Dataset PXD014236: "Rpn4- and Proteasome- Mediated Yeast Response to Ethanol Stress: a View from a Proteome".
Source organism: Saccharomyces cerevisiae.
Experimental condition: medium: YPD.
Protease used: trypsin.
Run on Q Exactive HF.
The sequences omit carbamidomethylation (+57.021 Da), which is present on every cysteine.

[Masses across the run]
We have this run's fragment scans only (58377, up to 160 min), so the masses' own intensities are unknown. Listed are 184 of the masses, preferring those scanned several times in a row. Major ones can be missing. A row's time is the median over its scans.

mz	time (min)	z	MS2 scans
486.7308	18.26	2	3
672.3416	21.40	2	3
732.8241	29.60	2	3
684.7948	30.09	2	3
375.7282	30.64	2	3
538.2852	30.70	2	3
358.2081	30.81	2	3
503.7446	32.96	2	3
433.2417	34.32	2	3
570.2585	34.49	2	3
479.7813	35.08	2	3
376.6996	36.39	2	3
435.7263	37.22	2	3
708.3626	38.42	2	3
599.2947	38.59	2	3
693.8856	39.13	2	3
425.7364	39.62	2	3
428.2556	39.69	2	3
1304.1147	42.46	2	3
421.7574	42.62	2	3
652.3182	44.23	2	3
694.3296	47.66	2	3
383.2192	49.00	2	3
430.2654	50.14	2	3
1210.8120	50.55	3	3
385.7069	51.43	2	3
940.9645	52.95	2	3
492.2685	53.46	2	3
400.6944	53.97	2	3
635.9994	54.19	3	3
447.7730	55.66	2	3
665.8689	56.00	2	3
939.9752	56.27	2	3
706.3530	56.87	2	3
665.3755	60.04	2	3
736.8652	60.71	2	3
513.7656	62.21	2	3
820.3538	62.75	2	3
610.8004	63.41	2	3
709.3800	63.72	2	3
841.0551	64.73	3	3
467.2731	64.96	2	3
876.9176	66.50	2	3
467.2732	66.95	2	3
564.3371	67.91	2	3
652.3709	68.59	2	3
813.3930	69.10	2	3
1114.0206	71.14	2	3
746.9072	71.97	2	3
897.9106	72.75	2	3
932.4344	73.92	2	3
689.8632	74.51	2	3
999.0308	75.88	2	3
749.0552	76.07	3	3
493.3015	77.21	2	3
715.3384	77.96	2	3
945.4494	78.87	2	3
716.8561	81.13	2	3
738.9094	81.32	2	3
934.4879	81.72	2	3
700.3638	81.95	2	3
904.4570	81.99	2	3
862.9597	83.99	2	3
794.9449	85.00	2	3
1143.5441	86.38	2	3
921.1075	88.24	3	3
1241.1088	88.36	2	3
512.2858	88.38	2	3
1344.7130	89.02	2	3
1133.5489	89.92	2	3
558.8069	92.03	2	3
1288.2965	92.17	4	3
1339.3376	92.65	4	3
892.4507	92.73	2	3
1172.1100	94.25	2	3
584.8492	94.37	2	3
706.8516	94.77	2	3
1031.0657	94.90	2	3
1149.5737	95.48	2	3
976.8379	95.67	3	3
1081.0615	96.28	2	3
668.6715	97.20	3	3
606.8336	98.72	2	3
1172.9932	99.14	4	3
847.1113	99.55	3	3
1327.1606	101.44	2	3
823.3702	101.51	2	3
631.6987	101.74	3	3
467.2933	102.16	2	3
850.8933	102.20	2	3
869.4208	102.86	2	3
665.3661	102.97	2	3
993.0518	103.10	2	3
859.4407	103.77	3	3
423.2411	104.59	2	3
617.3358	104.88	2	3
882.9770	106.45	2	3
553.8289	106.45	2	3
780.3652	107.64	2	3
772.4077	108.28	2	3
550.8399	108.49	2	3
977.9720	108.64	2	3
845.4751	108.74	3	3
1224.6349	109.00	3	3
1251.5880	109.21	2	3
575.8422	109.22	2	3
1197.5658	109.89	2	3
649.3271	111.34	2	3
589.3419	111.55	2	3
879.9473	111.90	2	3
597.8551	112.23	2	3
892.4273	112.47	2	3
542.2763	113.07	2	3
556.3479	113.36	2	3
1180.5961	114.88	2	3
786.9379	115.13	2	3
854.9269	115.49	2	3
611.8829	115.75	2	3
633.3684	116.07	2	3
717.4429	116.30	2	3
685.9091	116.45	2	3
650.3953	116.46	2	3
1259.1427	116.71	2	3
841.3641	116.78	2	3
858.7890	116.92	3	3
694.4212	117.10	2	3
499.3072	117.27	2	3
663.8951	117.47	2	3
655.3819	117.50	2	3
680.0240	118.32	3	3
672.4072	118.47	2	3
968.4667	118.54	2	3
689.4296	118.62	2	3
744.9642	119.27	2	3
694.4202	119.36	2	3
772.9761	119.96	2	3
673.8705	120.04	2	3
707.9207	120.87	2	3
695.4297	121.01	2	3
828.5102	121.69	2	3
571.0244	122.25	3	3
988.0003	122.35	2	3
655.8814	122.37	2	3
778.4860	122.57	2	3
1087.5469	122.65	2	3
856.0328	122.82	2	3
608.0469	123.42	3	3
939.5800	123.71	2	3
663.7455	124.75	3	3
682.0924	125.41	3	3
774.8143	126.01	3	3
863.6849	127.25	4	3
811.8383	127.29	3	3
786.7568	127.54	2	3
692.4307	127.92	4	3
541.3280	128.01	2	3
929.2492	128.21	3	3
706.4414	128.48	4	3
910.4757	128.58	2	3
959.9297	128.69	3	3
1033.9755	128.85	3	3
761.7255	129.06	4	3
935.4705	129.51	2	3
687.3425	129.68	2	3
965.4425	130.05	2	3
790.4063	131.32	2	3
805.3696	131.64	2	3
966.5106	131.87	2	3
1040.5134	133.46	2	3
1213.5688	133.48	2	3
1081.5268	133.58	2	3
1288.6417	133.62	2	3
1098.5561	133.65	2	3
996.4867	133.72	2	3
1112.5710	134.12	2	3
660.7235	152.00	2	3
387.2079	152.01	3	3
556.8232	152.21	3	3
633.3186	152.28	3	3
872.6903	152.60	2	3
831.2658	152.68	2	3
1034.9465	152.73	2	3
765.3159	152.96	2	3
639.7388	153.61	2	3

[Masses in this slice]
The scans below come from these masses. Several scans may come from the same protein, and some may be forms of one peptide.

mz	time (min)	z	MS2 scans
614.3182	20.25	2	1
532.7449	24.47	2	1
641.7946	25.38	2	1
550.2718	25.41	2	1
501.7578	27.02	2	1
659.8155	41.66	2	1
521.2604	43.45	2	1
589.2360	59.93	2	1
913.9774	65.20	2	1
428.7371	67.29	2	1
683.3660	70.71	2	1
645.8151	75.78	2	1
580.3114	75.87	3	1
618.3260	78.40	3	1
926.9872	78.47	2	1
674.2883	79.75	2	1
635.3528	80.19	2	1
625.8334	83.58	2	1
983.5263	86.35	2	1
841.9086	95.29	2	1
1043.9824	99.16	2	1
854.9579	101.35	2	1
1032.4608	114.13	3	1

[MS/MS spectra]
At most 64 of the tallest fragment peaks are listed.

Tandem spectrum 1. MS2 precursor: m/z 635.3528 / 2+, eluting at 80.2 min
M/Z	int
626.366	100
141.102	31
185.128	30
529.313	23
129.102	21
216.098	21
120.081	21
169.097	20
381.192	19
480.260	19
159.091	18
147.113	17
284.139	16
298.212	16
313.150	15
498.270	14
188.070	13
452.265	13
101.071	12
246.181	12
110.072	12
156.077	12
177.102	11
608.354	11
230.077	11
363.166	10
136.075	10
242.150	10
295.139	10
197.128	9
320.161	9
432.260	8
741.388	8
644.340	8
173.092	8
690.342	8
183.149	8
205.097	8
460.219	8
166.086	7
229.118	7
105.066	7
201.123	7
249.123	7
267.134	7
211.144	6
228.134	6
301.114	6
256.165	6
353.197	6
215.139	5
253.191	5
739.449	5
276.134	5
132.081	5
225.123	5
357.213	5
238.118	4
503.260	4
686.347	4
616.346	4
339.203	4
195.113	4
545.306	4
What each peak is:
| m/z | ion |
|---|---|
| 147.113 | y(1) |
| 246.181 | y(2) |
| 432.260 | y(3) |
| 529.313 | y(4) |
| 626.366 | y(5) |
| 739.449 | y(6) |
| 169.097 | b(2) |
| 644.340 | b(6) |
| 741.388 | b(7) |
| 129.102 | y(1)-H2O |
| 238.118 | b(3)-H2O |
| 141.102 | a(2) |
| 228.134 | a(3) |
| 616.346 | a(6) |
| 295.139 | internal PSQ-H2O |
| 313.150 | internal PSQ |
| 363.166 | internal SQF |
| 381.192 | internal PPW |
| 460.219 | internal PSQF |
| 480.260 | internal PPWV |
| 101.071 | Q immonium |
| 120.081 | F immonium |
| 159.091 | W immonium |
Best candidate: APSQFLPPWVK
How sure: 99%
Source protein: Transposon Ty1-MR1 Gag-Pol polyprotein (TY1B-MR1, Q04214) (or a close relative)

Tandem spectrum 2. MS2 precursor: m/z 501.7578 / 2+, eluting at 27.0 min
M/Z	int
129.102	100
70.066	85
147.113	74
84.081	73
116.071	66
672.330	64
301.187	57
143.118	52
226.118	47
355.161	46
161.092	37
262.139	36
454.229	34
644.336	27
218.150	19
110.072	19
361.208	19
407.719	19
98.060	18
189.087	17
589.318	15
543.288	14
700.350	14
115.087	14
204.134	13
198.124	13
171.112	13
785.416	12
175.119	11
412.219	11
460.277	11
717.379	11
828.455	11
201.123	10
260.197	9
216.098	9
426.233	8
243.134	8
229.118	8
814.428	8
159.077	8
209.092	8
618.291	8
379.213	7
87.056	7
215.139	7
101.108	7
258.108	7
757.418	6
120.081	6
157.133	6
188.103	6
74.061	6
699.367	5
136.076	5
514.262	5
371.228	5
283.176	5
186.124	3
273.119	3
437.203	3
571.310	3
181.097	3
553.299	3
What each peak is:
| m/z | ion |
|---|---|
| 147.113 | y(1) |
| 262.139 | y(2) |
| 361.208 | y(3) |
| 460.277 | y(4) |
| 589.318 | y(5) |
| 717.379 | y(6) |
| 814.428 | y(7) |
| 407.719 | y(7)++ |
| 189.087 | b(2) |
| 129.102 | y(1)-H2O |
| 571.310 | y(5)-H2O |
| 699.367 | y(6)-H2O |
| 700.350 | y(6)-NH3 |
| 161.092 | a(2) |
| 355.161 | internal PQE |
| 454.229 | internal PQEV |
| 553.299 | internal PQEVV |
| 70.066 | P immonium |
| 74.061 | T immonium |
| 84.081 | K-NH3 immonium |
| 101.108 | K immonium |
Best candidate: STPQEVVDK
How sure: 99%
Source protein: LOG family protein YJL055W (YJL055W, P47044)

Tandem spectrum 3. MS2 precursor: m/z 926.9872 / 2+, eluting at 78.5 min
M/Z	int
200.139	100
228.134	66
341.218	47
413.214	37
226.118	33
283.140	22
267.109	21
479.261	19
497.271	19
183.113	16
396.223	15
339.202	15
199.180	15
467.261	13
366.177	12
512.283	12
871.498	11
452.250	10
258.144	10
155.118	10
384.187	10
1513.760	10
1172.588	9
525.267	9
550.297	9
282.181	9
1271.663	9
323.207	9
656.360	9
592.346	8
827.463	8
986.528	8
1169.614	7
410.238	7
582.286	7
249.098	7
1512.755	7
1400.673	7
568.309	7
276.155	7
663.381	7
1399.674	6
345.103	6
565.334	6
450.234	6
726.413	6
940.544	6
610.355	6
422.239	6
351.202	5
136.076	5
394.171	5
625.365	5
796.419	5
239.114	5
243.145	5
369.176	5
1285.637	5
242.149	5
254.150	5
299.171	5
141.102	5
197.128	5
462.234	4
What each peak is:
| m/z | ion |
|---|---|
| 276.155 | y(2) |
| 413.214 | y(3) |
| 512.283 | y(4) |
| 625.365 | y(5) |
| 726.413 | y(6) |
| 827.463 | y(7) |
| 940.544 | y(8) |
| 1169.614 | y(11) |
| 1399.674 | y(13) |
| 1512.755 | y(14) |
| 228.134 | b(2) |
| 341.218 | b(3) |
| 258.144 | y(2)-H2O |
| 323.207 | b(3)-H2O |
| 200.139 | a(2) |
| 239.114 | internal HE-CO |
| 249.098 | internal HE-H2O |
| 267.109 | internal HE |
| 345.103 | internal DDGG |
| 366.177 | internal VHE |
| 479.261 | internal LVHE |
| 1400.673 | y(13) 13C |
| 1513.760 | y(14) 13C |
Best candidate: NLILDDGGDLTTLVHEK
How sure: 99%
Source protein: Adenosylhomocysteinase (SAH1, P39954)

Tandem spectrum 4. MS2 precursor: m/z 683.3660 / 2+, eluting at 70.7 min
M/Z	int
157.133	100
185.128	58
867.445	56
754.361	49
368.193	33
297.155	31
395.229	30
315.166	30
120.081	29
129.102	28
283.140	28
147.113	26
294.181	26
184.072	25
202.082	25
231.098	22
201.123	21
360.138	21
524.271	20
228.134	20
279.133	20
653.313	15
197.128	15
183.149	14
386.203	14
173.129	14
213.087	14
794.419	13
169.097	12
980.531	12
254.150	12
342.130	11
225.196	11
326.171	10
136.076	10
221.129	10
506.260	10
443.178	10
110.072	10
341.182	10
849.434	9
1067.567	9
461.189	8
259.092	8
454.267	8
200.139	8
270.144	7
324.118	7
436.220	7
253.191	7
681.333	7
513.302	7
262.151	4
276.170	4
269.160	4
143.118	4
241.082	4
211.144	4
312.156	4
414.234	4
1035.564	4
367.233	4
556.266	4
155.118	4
What each peak is:
| m/z | ion |
|---|---|
| 147.113 | y(1) |
| 294.181 | y(2) |
| 395.229 | y(3) |
| 524.271 | y(4) |
| 653.313 | y(5) |
| 754.361 | y(6) |
| 867.445 | y(7) |
| 980.531 | y(8) |
| 1067.567 | y(9) |
| 185.128 | b(2) |
| 386.203 | b(4) |
| 129.102 | y(1)-H2O |
| 276.170 | y(2)-H2O |
| 506.260 | y(4)-H2O |
| 849.434 | y(7)-H2O |
| 368.193 | b(4)-H2O |
| 157.133 | a(2) |
| 173.129 | internal SI-CO |
| 184.072 | internal NS-H2O |
| 200.139 | internal LN-CO |
| 201.123 | internal SI |
| 202.082 | internal NS |
| 213.087 | internal TE-H2O |
| 228.134 | internal LN |
| 231.098 | internal TE |
| 241.082 | internal EE-H2O |
| 259.092 | internal EE |
| 297.155 | internal LNS-H2O |
| 315.166 | internal LNS |
| 342.130 | internal TEE-H2O |
| 360.138 | internal TEE |
| 461.189 | internal TEET |
| 120.081 | F immonium |
Best candidate: ALNSILTEETFK
How sure: 99%
Source protein: Myosin-2 (MYO2, P19524)

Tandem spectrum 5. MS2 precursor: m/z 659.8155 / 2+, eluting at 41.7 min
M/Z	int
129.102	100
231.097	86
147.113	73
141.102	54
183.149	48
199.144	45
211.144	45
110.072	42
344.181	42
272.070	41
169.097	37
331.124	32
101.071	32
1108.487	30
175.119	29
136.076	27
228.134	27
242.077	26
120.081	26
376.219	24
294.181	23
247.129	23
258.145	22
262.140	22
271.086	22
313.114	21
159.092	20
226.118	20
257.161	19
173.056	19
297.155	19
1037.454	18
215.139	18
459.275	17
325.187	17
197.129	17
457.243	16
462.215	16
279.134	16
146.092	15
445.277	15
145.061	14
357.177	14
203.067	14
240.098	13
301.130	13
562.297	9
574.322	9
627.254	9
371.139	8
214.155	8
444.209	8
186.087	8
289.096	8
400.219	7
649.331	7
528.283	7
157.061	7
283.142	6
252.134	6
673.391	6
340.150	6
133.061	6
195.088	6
What each peak is:
| m/z | ion |
|---|---|
| 147.113 | y(1) |
| 376.219 | y(3) |
| 562.297 | y(4) |
| 649.331 | y(5) |
| 1037.454 | y(9) |
| 1108.487 | y(10) |
| 211.144 | b(2) |
| 129.102 | y(1)-H2O |
| 257.161 | y(2)-H2O |
| 258.145 | y(2)-NH3 |
| 183.149 | a(2) |
| 226.118 | internal PAG |
| 331.124 | internal AGSD |
| 101.071 | Q immonium |
| 159.092 | W immonium |
Best candidate: LPAGSDESWTQK
How sure: 99%
Source protein: Myosin-2 (MYO2, P19524)

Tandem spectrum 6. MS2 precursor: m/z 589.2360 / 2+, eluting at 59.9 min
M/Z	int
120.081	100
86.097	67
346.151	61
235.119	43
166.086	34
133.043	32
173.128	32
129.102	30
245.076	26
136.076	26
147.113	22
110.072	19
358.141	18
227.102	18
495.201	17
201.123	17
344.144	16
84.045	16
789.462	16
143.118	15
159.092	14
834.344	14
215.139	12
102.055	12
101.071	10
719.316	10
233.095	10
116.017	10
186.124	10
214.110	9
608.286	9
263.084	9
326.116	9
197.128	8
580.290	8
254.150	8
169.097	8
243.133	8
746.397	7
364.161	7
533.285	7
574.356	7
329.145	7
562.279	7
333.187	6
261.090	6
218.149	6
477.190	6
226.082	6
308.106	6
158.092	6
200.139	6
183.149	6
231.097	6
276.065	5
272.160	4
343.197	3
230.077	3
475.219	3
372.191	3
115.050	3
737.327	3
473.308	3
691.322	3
What each peak is:
| m/z | ion |
|---|---|
| 166.086 | y(1) |
| 326.116 | y(2) |
| 235.119 | b(2) |
| 364.161 | b(3) |
| 495.201 | b(4) |
| 608.286 | b(5) |
| 737.327 | b(6) |
| 308.106 | y(2)-H2O |
| 346.151 | b(3)-H2O |
| 477.190 | b(4)-H2O |
| 719.316 | b(6)-H2O |
| 834.344 | b(7)-H2O |
| 580.290 | a(5) |
| 215.139 | internal LE-CO |
| 227.102 | internal PE |
| 233.095 | internal EM-CO |
| 243.133 | internal LE |
| 245.076 | internal ED |
| 261.090 | internal EM |
| 276.065 | internal DC |
| 358.141 | internal PEM |
| 84.045 | E-H2O immonium |
| 86.097 | L/I immonium |
| 102.055 | E immonium |
| 110.072 | H immonium |
| 120.081 | F immonium |
| 133.043 | C(cam) immonium |
Best candidate: HPEMLEDCF
How sure: 99%
Source protein: Adenosylhomocysteinase (SAH1, P39954)

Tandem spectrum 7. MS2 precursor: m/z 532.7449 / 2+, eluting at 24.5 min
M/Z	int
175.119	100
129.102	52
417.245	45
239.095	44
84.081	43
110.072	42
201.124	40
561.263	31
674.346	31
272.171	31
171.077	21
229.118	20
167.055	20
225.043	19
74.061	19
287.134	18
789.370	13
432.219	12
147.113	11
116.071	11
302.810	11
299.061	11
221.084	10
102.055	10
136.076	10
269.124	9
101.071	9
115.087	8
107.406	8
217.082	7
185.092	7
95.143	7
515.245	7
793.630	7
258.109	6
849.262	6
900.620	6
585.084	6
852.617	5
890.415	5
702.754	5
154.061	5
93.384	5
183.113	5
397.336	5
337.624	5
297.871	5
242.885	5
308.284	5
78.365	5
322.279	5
What each peak is:
| m/z | ion |
|---|---|
| 175.119 | y(1) |
| 432.219 | y(3) |
| 561.263 | y(4) |
| 674.346 | y(5) |
| 789.370 | y(6) |
| 890.415 | y(7) |
| 287.134 | y(2)-NH3 |
| 258.109 | b(3)-H2O |
| 74.061 | T immonium |
| 101.071 | Q immonium |
| 102.055 | E immonium |
Best candidate: SSTDLEQER
How sure: 99%
Source protein: RNA-binding suppressor of PAS kinase protein 1 (RBS1, Q05672)

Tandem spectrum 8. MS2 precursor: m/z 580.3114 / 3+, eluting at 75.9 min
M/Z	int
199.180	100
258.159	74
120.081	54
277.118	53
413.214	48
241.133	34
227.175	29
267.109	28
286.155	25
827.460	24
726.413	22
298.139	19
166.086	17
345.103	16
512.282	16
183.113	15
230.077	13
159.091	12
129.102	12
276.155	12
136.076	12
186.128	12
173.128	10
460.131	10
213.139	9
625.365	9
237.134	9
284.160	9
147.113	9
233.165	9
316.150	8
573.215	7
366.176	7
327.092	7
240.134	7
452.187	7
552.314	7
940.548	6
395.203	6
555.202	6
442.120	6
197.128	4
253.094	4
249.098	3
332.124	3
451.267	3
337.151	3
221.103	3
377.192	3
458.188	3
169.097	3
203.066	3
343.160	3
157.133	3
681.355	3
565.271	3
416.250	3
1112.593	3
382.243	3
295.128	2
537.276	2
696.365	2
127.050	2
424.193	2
Compared with scan 3, the neutral mass is about 114.05 Da lighter. Recurring here: that scan's y(2), y(3), y(4), y(5), y(6), y(7) and y(8). Shifted by that mass: scan 3's b(3) to 227.175 (b(2) here).
What each peak is:
| m/z | ion |
|---|---|
| 147.113 | y(1) |
| 276.155 | y(2) |
| 413.214 | y(3) |
| 512.282 | y(4) |
| 625.365 | y(5) |
| 726.413 | y(6) |
| 827.460 | y(7) |
| 940.548 | y(8) |
| 1112.593 | y(10) |
| 227.175 | b(2) |
| 129.102 | y(1)-H2O |
| 395.203 | y(3)-H2O |
| 199.180 | a(2) |
| 230.077 | internal DGG |
| 343.160 | internal GGDL |
| 345.103 | internal DDGG |
| 366.176 | internal VHE |
| 451.267 | internal TLVH |
Best candidate: LILDDGGDLTTLVHEK
How sure: 99%
Source protein: Adenosylhomocysteinase (SAH1, P39954)

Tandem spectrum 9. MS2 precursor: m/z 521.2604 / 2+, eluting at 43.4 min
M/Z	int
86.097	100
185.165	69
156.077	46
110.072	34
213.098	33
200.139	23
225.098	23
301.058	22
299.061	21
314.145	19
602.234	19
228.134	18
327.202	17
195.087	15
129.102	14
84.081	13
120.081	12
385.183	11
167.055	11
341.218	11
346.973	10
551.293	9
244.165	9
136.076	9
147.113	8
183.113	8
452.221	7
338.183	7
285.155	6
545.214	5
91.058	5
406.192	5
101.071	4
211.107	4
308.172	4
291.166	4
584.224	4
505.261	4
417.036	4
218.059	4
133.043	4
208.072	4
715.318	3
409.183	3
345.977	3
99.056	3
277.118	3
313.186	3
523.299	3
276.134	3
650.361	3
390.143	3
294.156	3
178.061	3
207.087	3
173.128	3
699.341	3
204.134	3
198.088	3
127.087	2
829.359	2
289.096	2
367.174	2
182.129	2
What each peak is:
| m/z | ion |
|---|---|
| 156.077 | y(1) |
| 213.098 | y(2) |
| 314.145 | y(3) |
| 385.183 | y(4) |
| 545.214 | y(5) |
| 602.234 | y(6) |
| 715.318 | y(7) |
| 829.359 | y(8) |
| 327.202 | b(3) |
| 195.087 | y(2)-H2O |
| 367.174 | y(4)-H2O |
| 584.224 | y(6)-H2O |
| 185.165 | a(2) |
| 200.139 | internal NL-CO |
| 218.059 | internal GC |
| 228.134 | internal NL |
| 285.155 | internal NLG |
| 289.096 | internal GCA |
| 390.143 | internal GCAT |
| 86.097 | L/I immonium |
| 110.072 | H immonium |
| 133.043 | C(cam) immonium |
Best candidate: LVNLGCATGH
How sure: 99%
Source protein: Adenosylhomocysteinase (SAH1, P39954)

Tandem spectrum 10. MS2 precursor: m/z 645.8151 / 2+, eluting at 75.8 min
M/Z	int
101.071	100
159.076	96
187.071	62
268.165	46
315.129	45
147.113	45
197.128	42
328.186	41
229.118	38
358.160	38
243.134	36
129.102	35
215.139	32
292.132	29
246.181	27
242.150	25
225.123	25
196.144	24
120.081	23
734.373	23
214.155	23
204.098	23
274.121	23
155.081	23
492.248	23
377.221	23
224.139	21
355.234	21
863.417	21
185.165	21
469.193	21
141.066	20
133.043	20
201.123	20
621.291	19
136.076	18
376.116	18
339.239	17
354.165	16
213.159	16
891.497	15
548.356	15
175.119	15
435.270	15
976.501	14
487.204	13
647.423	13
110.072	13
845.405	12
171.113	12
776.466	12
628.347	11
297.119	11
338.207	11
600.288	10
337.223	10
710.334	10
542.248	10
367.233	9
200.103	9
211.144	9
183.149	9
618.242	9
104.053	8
What each peak is:
| m/z | ion |
|---|---|
| 147.113 | y(1) |
| 246.181 | y(2) |
| 377.221 | y(3) |
| 492.248 | y(4) |
| 621.291 | y(5) |
| 734.373 | y(6) |
| 863.417 | y(7) |
| 976.501 | y(8) |
| 187.071 | b(2) |
| 315.129 | b(3) |
| 129.102 | y(1)-H2O |
| 845.405 | y(7)-H2O |
| 297.119 | b(3)-H2O |
| 159.076 | a(2) |
| 358.160 | internal LED |
| 376.116 | internal EDM |
| 487.204 | internal ELED |
| 101.071 | Q immonium |
| 104.053 | M immonium |
Best candidate: DAQLELEDMVK
How sure: 99%
Source protein: Myosin-2 (MYO2, P19524)

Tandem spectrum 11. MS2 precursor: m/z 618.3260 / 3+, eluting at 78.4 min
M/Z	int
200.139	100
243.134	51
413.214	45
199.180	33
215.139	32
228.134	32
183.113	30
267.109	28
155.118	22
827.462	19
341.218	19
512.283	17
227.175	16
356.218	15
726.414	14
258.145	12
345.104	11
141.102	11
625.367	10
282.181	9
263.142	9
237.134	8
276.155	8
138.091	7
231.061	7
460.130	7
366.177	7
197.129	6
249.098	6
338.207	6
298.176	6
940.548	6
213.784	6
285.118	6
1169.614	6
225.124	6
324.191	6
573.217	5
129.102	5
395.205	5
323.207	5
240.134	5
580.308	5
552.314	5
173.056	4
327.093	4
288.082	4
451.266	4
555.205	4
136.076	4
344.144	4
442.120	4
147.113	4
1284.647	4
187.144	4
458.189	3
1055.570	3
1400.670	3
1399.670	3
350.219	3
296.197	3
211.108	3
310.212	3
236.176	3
The same neutral mass as scan 3, in a different charge state and at about the same time. Recurring here: scan 3's y(3), y(4), y(5), y(6), y(7), y(8), y(11) and y(13).
What each peak is:
| m/z | ion |
|---|---|
| 147.113 | y(1) |
| 276.155 | y(2) |
| 413.214 | y(3) |
| 512.283 | y(4) |
| 625.367 | y(5) |
| 726.414 | y(6) |
| 827.462 | y(7) |
| 940.548 | y(8) |
| 1055.570 | y(9) |
| 1169.614 | y(11) |
| 1284.647 | y(12) |
| 1399.670 | y(13) |
| 580.308 | y(16)+++ |
| 228.134 | b(2) |
| 341.218 | b(3) |
| 129.102 | y(1)-H2O |
| 258.145 | y(2)-H2O |
| 395.205 | y(3)-H2O |
| 211.108 | b(2)-NH3 |
| 323.207 | b(3)-H2O |
| 324.191 | b(3)-NH3 |
| 200.139 | a(2) |
| 173.056 | internal DG |
| 187.144 | internal LT-CO |
| 197.129 | internal LT-H2O |
| 199.180 | internal LI-CO |
| 215.139 | internal LT |
| 227.175 | internal LI |
| 231.061 | internal DD |
| 237.134 | internal VH |
| 249.098 | internal HE-H2O |
| 267.109 | internal HE |
| 288.082 | internal DDG |
| 344.144 | internal LDD |
| 345.104 | internal DDGG |
| 350.219 | internal LVH |
| 366.177 | internal VHE |
| 451.266 | internal TLVH |
| 1400.670 | y(13) 13C |
Best candidate: NLILDDGGDLTTLVHEK
How sure: 99%
Source protein: Adenosylhomocysteinase (SAH1, P39954)

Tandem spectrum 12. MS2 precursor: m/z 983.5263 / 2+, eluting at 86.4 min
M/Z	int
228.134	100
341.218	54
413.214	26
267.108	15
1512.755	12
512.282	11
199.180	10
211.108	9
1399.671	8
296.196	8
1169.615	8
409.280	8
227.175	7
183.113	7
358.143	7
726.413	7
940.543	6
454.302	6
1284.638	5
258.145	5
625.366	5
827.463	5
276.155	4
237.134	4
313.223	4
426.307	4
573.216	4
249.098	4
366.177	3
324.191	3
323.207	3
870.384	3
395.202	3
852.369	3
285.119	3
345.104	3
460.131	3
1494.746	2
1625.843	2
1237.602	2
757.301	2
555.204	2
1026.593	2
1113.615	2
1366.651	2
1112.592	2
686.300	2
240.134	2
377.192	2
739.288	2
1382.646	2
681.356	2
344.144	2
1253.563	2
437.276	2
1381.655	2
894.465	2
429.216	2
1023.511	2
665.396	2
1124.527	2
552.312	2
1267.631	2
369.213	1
Compared with scan 3, the neutral mass is about 113.08 Da heavier. Shared peaks include that scan's y(4), y(5), y(6), y(7), y(8), y(11), y(13) and y(14). Moved by the same mass: that scan's b(2) to 341.218 (b(3) here), b(3) to 454.302 (b(4) here).
What each peak is:
| m/z | ion |
|---|---|
| 276.155 | y(2) |
| 413.214 | y(3) |
| 512.282 | y(4) |
| 625.366 | y(5) |
| 726.413 | y(6) |
| 827.463 | y(7) |
| 940.543 | y(8) |
| 1112.592 | y(10) |
| 1169.615 | y(11) |
| 1284.638 | y(12) |
| 1399.671 | y(13) |
| 1512.755 | y(14) |
| 1625.843 | y(15) |
| 228.134 | b(2) |
| 341.218 | b(3) |
| 454.302 | b(4) |
| 258.145 | y(2)-H2O |
| 395.202 | y(3)-H2O |
| 1381.655 | y(13)-H2O |
| 1382.646 | y(13)-NH3 |
| 1494.746 | y(14)-H2O |
| 211.108 | b(2)-NH3 |
| 323.207 | b(3)-H2O |
| 324.191 | b(3)-NH3 |
| 437.276 | b(4)-NH3 |
| 313.223 | a(3) |
| 426.307 | a(4) |
| 199.180 | internal LI-CO |
| 227.175 | internal LI |
| 237.134 | internal VH |
| 249.098 | internal HE-H2O |
| 267.108 | internal HE |
| 344.144 | internal LDD |
| 345.104 | internal DDGG |
| 366.177 | internal VHE |
Best candidate: LNLILDDGGDLTTLVHEK
How sure: 99%
Source protein: Adenosylhomocysteinase (SAH1, P39954)

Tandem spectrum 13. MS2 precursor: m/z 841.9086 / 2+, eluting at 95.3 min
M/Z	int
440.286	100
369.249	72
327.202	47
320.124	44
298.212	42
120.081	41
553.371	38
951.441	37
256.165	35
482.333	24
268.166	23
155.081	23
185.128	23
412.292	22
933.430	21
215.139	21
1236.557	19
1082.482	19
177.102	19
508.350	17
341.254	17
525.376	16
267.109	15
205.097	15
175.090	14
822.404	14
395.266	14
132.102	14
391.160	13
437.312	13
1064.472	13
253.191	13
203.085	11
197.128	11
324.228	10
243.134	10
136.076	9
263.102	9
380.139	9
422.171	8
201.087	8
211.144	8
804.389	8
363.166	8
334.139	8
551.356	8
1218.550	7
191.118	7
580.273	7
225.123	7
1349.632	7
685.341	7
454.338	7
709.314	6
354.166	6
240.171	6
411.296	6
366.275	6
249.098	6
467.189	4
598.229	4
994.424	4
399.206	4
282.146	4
What each peak is:
| m/z | ion |
|---|---|
| 132.102 | y(1) |
| 243.134 | b(2) |
| 685.341 | b(6) |
| 822.404 | b(7) |
| 951.441 | b(8) |
| 1082.482 | b(9) |
| 1236.557 | b(11) |
| 1349.632 | b(12) |
| 185.128 | y(2)-H2O |
| 225.123 | b(2)-H2O |
| 354.166 | b(3)-H2O |
| 804.389 | b(7)-H2O |
| 933.430 | b(8)-H2O |
| 1064.472 | b(9)-H2O |
| 1218.550 | b(11)-H2O |
| 215.139 | a(2) |
Best candidate: EIELAEHEMPGLMAI
How sure: 99%
Source protein: Adenosylhomocysteinase (SAH1, P39954)

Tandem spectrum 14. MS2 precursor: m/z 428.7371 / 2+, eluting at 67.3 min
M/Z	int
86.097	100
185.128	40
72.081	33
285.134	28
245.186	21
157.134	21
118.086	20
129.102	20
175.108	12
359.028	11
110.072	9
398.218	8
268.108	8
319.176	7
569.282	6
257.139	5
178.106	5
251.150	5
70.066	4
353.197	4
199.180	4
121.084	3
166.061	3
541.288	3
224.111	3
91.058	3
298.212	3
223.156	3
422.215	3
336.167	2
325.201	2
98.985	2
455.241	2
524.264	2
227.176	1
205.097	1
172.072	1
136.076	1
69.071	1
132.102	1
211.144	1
What each peak is:
| m/z | ion |
|---|---|
| 118.086 | y(1) |
| 175.108 | y(2) |
| 285.134 | b(2) |
| 398.218 | b(3) |
| 455.241 | b(4) |
| 569.282 | b(5) |
| 257.139 | a(2) |
| 541.288 | a(5) |
| 172.072 | internal GN |
| 223.156 | internal HL-CO |
| 251.150 | internal HL |
| 422.215 | internal HLGN |
| 72.081 | V immonium |
| 86.097 | L/I immonium |
| 110.072 | H immonium |
Best candidate: FHLGNLGV
How sure: 99%
Source protein: Adenosylhomocysteinase (SAH1, P39954)

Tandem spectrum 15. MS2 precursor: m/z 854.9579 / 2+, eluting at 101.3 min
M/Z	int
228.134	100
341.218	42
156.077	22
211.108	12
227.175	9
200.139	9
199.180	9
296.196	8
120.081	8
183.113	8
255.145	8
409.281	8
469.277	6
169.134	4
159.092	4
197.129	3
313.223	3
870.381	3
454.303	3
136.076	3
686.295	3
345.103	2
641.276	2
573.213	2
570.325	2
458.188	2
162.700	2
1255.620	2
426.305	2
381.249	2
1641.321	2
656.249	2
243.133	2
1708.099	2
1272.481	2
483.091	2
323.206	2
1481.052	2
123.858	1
Compared with scan 12, this peptide measures about 257.14 Da lighter. Shared peaks include scan 12's b(2), b(3) and b(4). Shifted by that mass: scan 12's y(3) to 156.077 (y(1) here), y(4) to 255.145 (y(2) here), y(6) to 469.277 (y(4) here), y(7) to 570.325 (y(5) here), y(14) to 1255.620 (y(12) here).
What each peak is:
| m/z | ion |
|---|---|
| 156.077 | y(1) |
| 255.145 | y(2) |
| 469.277 | y(4) |
| 570.325 | y(5) |
| 1255.620 | y(12) |
| 228.134 | b(2) |
| 341.218 | b(3) |
| 454.303 | b(4) |
| 211.108 | b(2)-NH3 |
| 323.206 | b(3)-H2O |
| 200.139 | a(2) |
| 313.223 | a(3) |
| 426.305 | a(4) |
| 199.180 | internal LI-CO |
| 227.175 | internal LI |
| 345.103 | internal DDGG |
Best candidate: LNLILDDGGDLTTLVH
How sure: 90%
Source protein: Adenosylhomocysteinase (SAH1, P39954)

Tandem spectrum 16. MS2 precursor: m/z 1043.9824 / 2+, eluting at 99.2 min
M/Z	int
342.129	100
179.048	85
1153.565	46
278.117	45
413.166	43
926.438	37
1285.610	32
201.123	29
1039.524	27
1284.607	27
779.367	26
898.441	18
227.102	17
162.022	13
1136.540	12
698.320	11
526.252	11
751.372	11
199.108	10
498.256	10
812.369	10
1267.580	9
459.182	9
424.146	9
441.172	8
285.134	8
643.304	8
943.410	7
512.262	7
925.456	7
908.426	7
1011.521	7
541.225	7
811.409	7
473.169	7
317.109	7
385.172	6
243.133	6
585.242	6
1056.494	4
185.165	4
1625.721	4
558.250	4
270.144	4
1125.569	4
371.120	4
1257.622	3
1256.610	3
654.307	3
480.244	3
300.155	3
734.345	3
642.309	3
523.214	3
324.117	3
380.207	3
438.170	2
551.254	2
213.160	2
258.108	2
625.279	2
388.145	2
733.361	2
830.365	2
What each peak is:
| m/z | ion |
|---|---|
| 179.048 | y(1) |
| 278.117 | y(2) |
| 642.309 | b(6) |
| 779.367 | b(7) |
| 926.438 | b(8) |
| 1039.524 | b(9) |
| 1153.565 | b(10) |
| 1284.607 | b(11) |
| 1625.721 | b(14) |
| 625.279 | b(6)-NH3 |
| 908.426 | b(8)-H2O |
| 1136.540 | b(10)-NH3 |
| 1267.580 | b(11)-NH3 |
| 201.123 | a(2) |
| 751.372 | a(7) |
| 898.441 | a(8) |
| 1011.521 | a(9) |
| 1125.569 | a(10) |
| 1256.610 | a(11) |
| 185.165 | internal IV-CO |
| 199.108 | internal PE-CO |
| 213.160 | internal IV |
| 227.102 | internal PE |
| 285.134 | internal HF |
| 300.155 | internal DAI |
| 324.117 | internal PED-H2O |
| 342.129 | internal PED |
| 413.166 | internal PEDA |
| 438.170 | internal NGEH |
| 473.169 | internal MPED |
| 512.262 | internal HFIN |
| 526.252 | internal PEDAI |
| 1257.622 | a(11) 13C |
| 1285.610 | b(11) 13C |
Best candidate: DIINGEHFINMPEDAIVC
How sure: 99%
Source protein: Adenosylhomocysteinase (SAH1, P39954)

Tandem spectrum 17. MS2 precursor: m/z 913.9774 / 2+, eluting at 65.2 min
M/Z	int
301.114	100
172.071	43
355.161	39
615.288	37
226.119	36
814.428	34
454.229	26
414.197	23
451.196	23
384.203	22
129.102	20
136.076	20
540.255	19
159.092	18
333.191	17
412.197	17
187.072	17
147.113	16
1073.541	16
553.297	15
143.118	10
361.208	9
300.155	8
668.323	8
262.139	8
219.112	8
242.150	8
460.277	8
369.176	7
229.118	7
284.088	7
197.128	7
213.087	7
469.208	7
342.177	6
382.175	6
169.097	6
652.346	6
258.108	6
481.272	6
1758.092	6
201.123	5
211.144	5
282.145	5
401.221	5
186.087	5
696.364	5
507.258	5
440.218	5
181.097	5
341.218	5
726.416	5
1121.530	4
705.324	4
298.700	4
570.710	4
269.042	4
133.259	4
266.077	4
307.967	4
Against scan 2, this peptide measures about 824.44 Da heavier. The peaks in common include scan 2's y(1), y(2), y(3), y(4) and y(7).
What each peak is:
| m/z | ion |
|---|---|
| 147.113 | y(1) |
| 262.139 | y(2) |
| 361.208 | y(3) |
| 460.277 | y(4) |
| 814.428 | y(7) |
| 1073.541 | y(10) |
| 172.071 | b(2) |
| 301.114 | b(3) |
| 414.197 | b(4) |
| 129.102 | y(1)-H2O |
| 284.088 | b(3)-NH3 |
| 282.145 | internal GEI-H2O |
| 300.155 | internal GEI |
| 341.218 | internal IQV |
| 355.161 | internal PQE |
| 454.229 | internal PQEV |
| 553.297 | internal PQEVV |
| 668.323 | internal PQEVVD |
Best candidate: NGEIIQVASTPQEVVDK
How sure: 99%
Source protein: LOG family protein YJL055W (YJL055W, P47044)

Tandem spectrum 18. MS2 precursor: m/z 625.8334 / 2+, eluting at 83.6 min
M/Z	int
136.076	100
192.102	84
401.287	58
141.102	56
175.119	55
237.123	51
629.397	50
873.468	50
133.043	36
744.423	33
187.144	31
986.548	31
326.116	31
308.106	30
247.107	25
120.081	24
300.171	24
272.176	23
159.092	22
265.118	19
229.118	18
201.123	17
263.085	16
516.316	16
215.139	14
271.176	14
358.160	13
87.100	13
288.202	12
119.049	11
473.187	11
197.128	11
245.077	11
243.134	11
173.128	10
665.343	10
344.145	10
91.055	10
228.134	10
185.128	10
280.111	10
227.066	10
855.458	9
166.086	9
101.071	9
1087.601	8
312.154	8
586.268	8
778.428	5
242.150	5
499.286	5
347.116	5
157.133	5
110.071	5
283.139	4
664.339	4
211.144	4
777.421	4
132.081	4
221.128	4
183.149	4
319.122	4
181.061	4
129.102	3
What each peak is:
| m/z | ion |
|---|---|
| 175.119 | y(1) |
| 288.202 | y(2) |
| 401.287 | y(3) |
| 516.316 | y(4) |
| 629.397 | y(5) |
| 744.423 | y(6) |
| 873.468 | y(7) |
| 986.548 | y(8) |
| 1087.601 | y(9) |
| 265.118 | b(2) |
| 271.176 | y(2)-NH3 |
| 499.286 | y(4)-NH3 |
| 855.458 | y(7)-H2O |
| 247.107 | b(2)-H2O |
| 237.123 | a(2) |
| 187.144 | internal TI-CO |
| 197.128 | internal TI-H2O |
| 201.123 | internal DI-CO |
| 215.139 | internal TI |
| 227.066 | internal ED-H2O |
| 229.118 | internal DI |
| 243.134 | internal IE |
| 245.077 | internal ED |
| 344.145 | internal DID |
| 358.160 | internal IED |
| 473.187 | internal EDID |
| 136.076 | Y immonium |
Best candidate: YTIEDIDILR
How sure: 99%
Source protein: Myosin-2 (MYO2, P19524)

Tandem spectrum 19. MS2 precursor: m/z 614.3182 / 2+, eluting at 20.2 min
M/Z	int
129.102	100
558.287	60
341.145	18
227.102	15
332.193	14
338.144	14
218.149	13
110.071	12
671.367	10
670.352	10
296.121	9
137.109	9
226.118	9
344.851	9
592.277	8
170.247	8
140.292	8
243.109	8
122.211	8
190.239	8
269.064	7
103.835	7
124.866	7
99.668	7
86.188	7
What each peak is:
| m/z | ion |
|---|---|
| 218.149 | y(2) |
| 332.193 | y(3) |
| 558.287 | y(5) |
| 671.367 | y(6) |
| 670.352 | b(6) |
| 129.102 | y(1)-H2O |
| 226.118 | b(2)-NH3 |
| 341.145 | internal PEN |
Best candidate: KNQGELPENAK
How sure: 90%
Source protein: Eukaryotic translation initiation factor 1A (TIF11, P38912)

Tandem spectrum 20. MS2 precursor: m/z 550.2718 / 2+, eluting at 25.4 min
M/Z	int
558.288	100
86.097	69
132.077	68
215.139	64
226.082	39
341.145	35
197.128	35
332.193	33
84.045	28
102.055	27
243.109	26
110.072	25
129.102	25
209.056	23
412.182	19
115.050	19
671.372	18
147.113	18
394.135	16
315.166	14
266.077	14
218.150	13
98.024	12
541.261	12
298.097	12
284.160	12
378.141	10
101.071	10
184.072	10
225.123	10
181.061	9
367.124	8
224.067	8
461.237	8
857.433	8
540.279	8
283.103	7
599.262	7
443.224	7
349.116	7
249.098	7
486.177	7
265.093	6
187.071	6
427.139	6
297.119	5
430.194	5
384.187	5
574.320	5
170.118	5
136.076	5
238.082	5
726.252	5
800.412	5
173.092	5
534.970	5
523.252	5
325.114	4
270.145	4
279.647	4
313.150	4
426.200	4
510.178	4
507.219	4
Against scan 19, this peptide measures about 128.09 Da lighter. Shared peaks include scan 19's y(2), y(3), y(5) and y(6).
What each peak is:
| m/z | ion |
|---|---|
| 147.113 | y(1) |
| 218.150 | y(2) |
| 332.193 | y(3) |
| 461.237 | y(4) |
| 558.288 | y(5) |
| 279.647 | y(5)++ |
| 671.372 | y(6) |
| 800.412 | y(7) |
| 857.433 | y(8) |
| 243.109 | b(2) |
| 129.102 | y(1)-H2O |
| 315.166 | y(3)-NH3 |
| 443.224 | y(4)-H2O |
| 540.279 | y(5)-H2O |
| 226.082 | b(2)-NH3 |
| 283.103 | b(3)-NH3 |
| 341.145 | internal PEN |
| 412.182 | internal PENA |
| 84.045 | E-H2O immonium |
| 86.097 | L/I immonium |
| 101.071 | Q immonium |
| 102.055 | E immonium |
Best candidate: NQGELPENAK
How sure: 99%
Source protein: Eukaryotic translation initiation factor 1A (TIF11, P38912)

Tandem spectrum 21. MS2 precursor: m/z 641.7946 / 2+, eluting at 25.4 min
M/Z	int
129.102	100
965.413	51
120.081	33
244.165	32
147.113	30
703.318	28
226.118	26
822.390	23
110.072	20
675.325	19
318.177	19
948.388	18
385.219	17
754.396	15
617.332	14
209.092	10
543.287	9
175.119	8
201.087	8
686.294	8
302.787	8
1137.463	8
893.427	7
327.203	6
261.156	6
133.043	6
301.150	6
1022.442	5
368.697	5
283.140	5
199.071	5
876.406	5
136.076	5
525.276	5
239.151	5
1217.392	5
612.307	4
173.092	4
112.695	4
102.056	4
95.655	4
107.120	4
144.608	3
What each peak is:
| m/z | ion |
|---|---|
| 147.113 | y(1) |
| 261.156 | y(2) |
| 318.177 | y(3) |
| 385.219 | b(3) |
| 543.287 | b(5) |
| 703.318 | b(6) |
| 965.413 | b(8) |
| 1022.442 | b(9) |
| 129.102 | y(1)-H2O |
| 301.150 | y(3)-NH3 |
| 239.151 | b(2)-NH3 |
| 525.276 | b(5)-H2O |
| 686.294 | b(6)-NH3 |
| 948.388 | b(8)-NH3 |
| 675.325 | a(6) |
| 102.056 | E immonium |
| 120.081 | F immonium |
| 133.043 | C(cam) immonium |
Best candidate: RVEASCFDGNK
How sure: 99%
Source protein: Eukaryotic translation initiation factor 1A (TIF11, P38912)

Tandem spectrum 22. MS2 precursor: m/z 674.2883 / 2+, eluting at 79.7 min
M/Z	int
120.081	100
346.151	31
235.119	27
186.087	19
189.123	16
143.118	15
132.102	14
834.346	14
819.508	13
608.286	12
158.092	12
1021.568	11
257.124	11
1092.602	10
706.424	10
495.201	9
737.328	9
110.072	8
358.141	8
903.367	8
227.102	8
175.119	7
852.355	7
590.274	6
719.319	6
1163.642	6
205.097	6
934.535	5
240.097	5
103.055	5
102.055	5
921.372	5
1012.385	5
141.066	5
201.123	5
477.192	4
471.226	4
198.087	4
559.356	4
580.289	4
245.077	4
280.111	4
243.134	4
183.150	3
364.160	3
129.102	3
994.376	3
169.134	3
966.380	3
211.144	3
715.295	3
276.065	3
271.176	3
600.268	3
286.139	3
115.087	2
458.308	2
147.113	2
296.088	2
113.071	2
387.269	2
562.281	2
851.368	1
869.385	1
Compared with scan 6, this peptide measures about 170.10 Da heavier. The peaks in common include that scan's b(2), b(3), b(4), b(5) and b(6).
What each peak is:
| m/z | ion |
|---|---|
| 132.102 | y(1) |
| 189.123 | y(2) |
| 235.119 | b(2) |
| 364.160 | b(3) |
| 495.201 | b(4) |
| 608.286 | b(5) |
| 737.328 | b(6) |
| 852.355 | b(7) |
| 1012.385 | b(8) |
| 346.151 | b(3)-H2O |
| 477.192 | b(4)-H2O |
| 590.274 | b(5)-H2O |
| 719.319 | b(6)-H2O |
| 834.346 | b(7)-H2O |
| 994.376 | b(8)-H2O |
| 580.289 | a(5) |
| 205.097 | internal FG |
| 227.102 | internal PE |
| 243.134 | internal LE |
| 245.077 | internal ED |
| 276.065 | internal DC |
| 358.141 | internal PEM |
| 471.226 | internal PEML |
| 600.268 | internal PEMLE |
| 715.295 | internal PEMLED |
| 102.055 | E immonium |
| 110.072 | H immonium |
| 120.081 | F immonium |
Best candidate: HPEMLEDCFGL
How sure: 99%
Source protein: Adenosylhomocysteinase (SAH1, P39954)

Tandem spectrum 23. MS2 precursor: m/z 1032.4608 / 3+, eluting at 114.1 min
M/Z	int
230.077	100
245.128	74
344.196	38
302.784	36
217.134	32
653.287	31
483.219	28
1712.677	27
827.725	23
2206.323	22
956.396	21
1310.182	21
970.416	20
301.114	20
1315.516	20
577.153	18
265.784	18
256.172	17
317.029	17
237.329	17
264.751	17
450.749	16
What each peak is:
| m/z | ion |
|---|---|
| 653.287 | y(5) |
| 956.396 | y(8) |
| 230.077 | b(2) |
| 301.114 | b(3) |
| 483.219 | b(5)-H2O |
Best candidate: DNAISIPGIISGMNPNWNEDTSDESFDR selected as M+1
How sure: 55%
Other contenders: another sequence or form, probability 45%
Source protein: MYG1 protein YER156C (YER156C, P40093), if the peptide is right

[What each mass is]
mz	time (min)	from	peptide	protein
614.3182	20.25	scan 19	KNQGELPENAK	TIF11
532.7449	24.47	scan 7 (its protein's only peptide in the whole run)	SSTDLEQER	RBS1 (rests on one peptide)
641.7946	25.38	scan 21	RVEASCFDGNK	TIF11
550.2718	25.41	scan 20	NQGELPENAK	TIF11
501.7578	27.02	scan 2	STPQEVVDK	YJL055W
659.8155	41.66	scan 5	LPAGSDESWTQK	MYO2
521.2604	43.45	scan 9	LVNLGCATGH	SAH1
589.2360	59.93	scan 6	HPEMLEDCF	SAH1
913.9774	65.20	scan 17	NGEIIQVASTPQEVVDK	YJL055W
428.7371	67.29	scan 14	FHLGNLGV	SAH1
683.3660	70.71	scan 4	ALNSILTEETFK	MYO2
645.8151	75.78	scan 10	DAQLELEDMVK	MYO2
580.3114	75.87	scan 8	LILDDGGDLTTLVHEK	SAH1
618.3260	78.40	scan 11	NLILDDGGDLTTLVHEK	SAH1
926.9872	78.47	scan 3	NLILDDGGDLTTLVHEK	SAH1
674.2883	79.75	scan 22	HPEMLEDCFGL	SAH1
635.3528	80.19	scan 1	APSQFLPPWVK	TY1B-MR1 (or a close relative)
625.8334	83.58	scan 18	YTIEDIDILR	MYO2
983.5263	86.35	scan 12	LNLILDDGGDLTTLVHEK	SAH1
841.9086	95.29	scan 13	EIELAEHEMPGLMAI	SAH1
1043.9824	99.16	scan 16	DIINGEHFINMPEDAIVC	SAH1
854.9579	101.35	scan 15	LNLILDDGGDLTTLVH	SAH1
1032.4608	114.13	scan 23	DNAISIPGIISGMNPNWNEDTSDESFDR selected as M+1 (uncertain)	YER156C, if the peptide is right

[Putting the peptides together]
- Scans 2 and 17: 2 peptides of LOG family protein YJL055W (YJL055W, P47044). These scans cover residues 202-218 of its 245 residues.
- Scans 3, 6, 8, 9, 11, 12, 13, 14, 15, 16 and 22: 10 peptides of Adenosylhomocysteinase (SAH1, P39954). These scans cover residues 22-36, 128-156, 283-300, 347-356 and 414-421 of its 449 residues.
- Scans 4, 5, 10 and 18: 4 peptides of Myosin-2 (MYO2, P19524). These scans cover residues 526-537, 1023-1033, 1265-1276 and 1451-1460 of its 1574 residues.
- Scans 19, 20 and 21: 3 peptides of Eukaryotic translation initiation factor 1A (TIF11, P38912). These scans cover residues 46-56 and 104-114 of its 153 residues.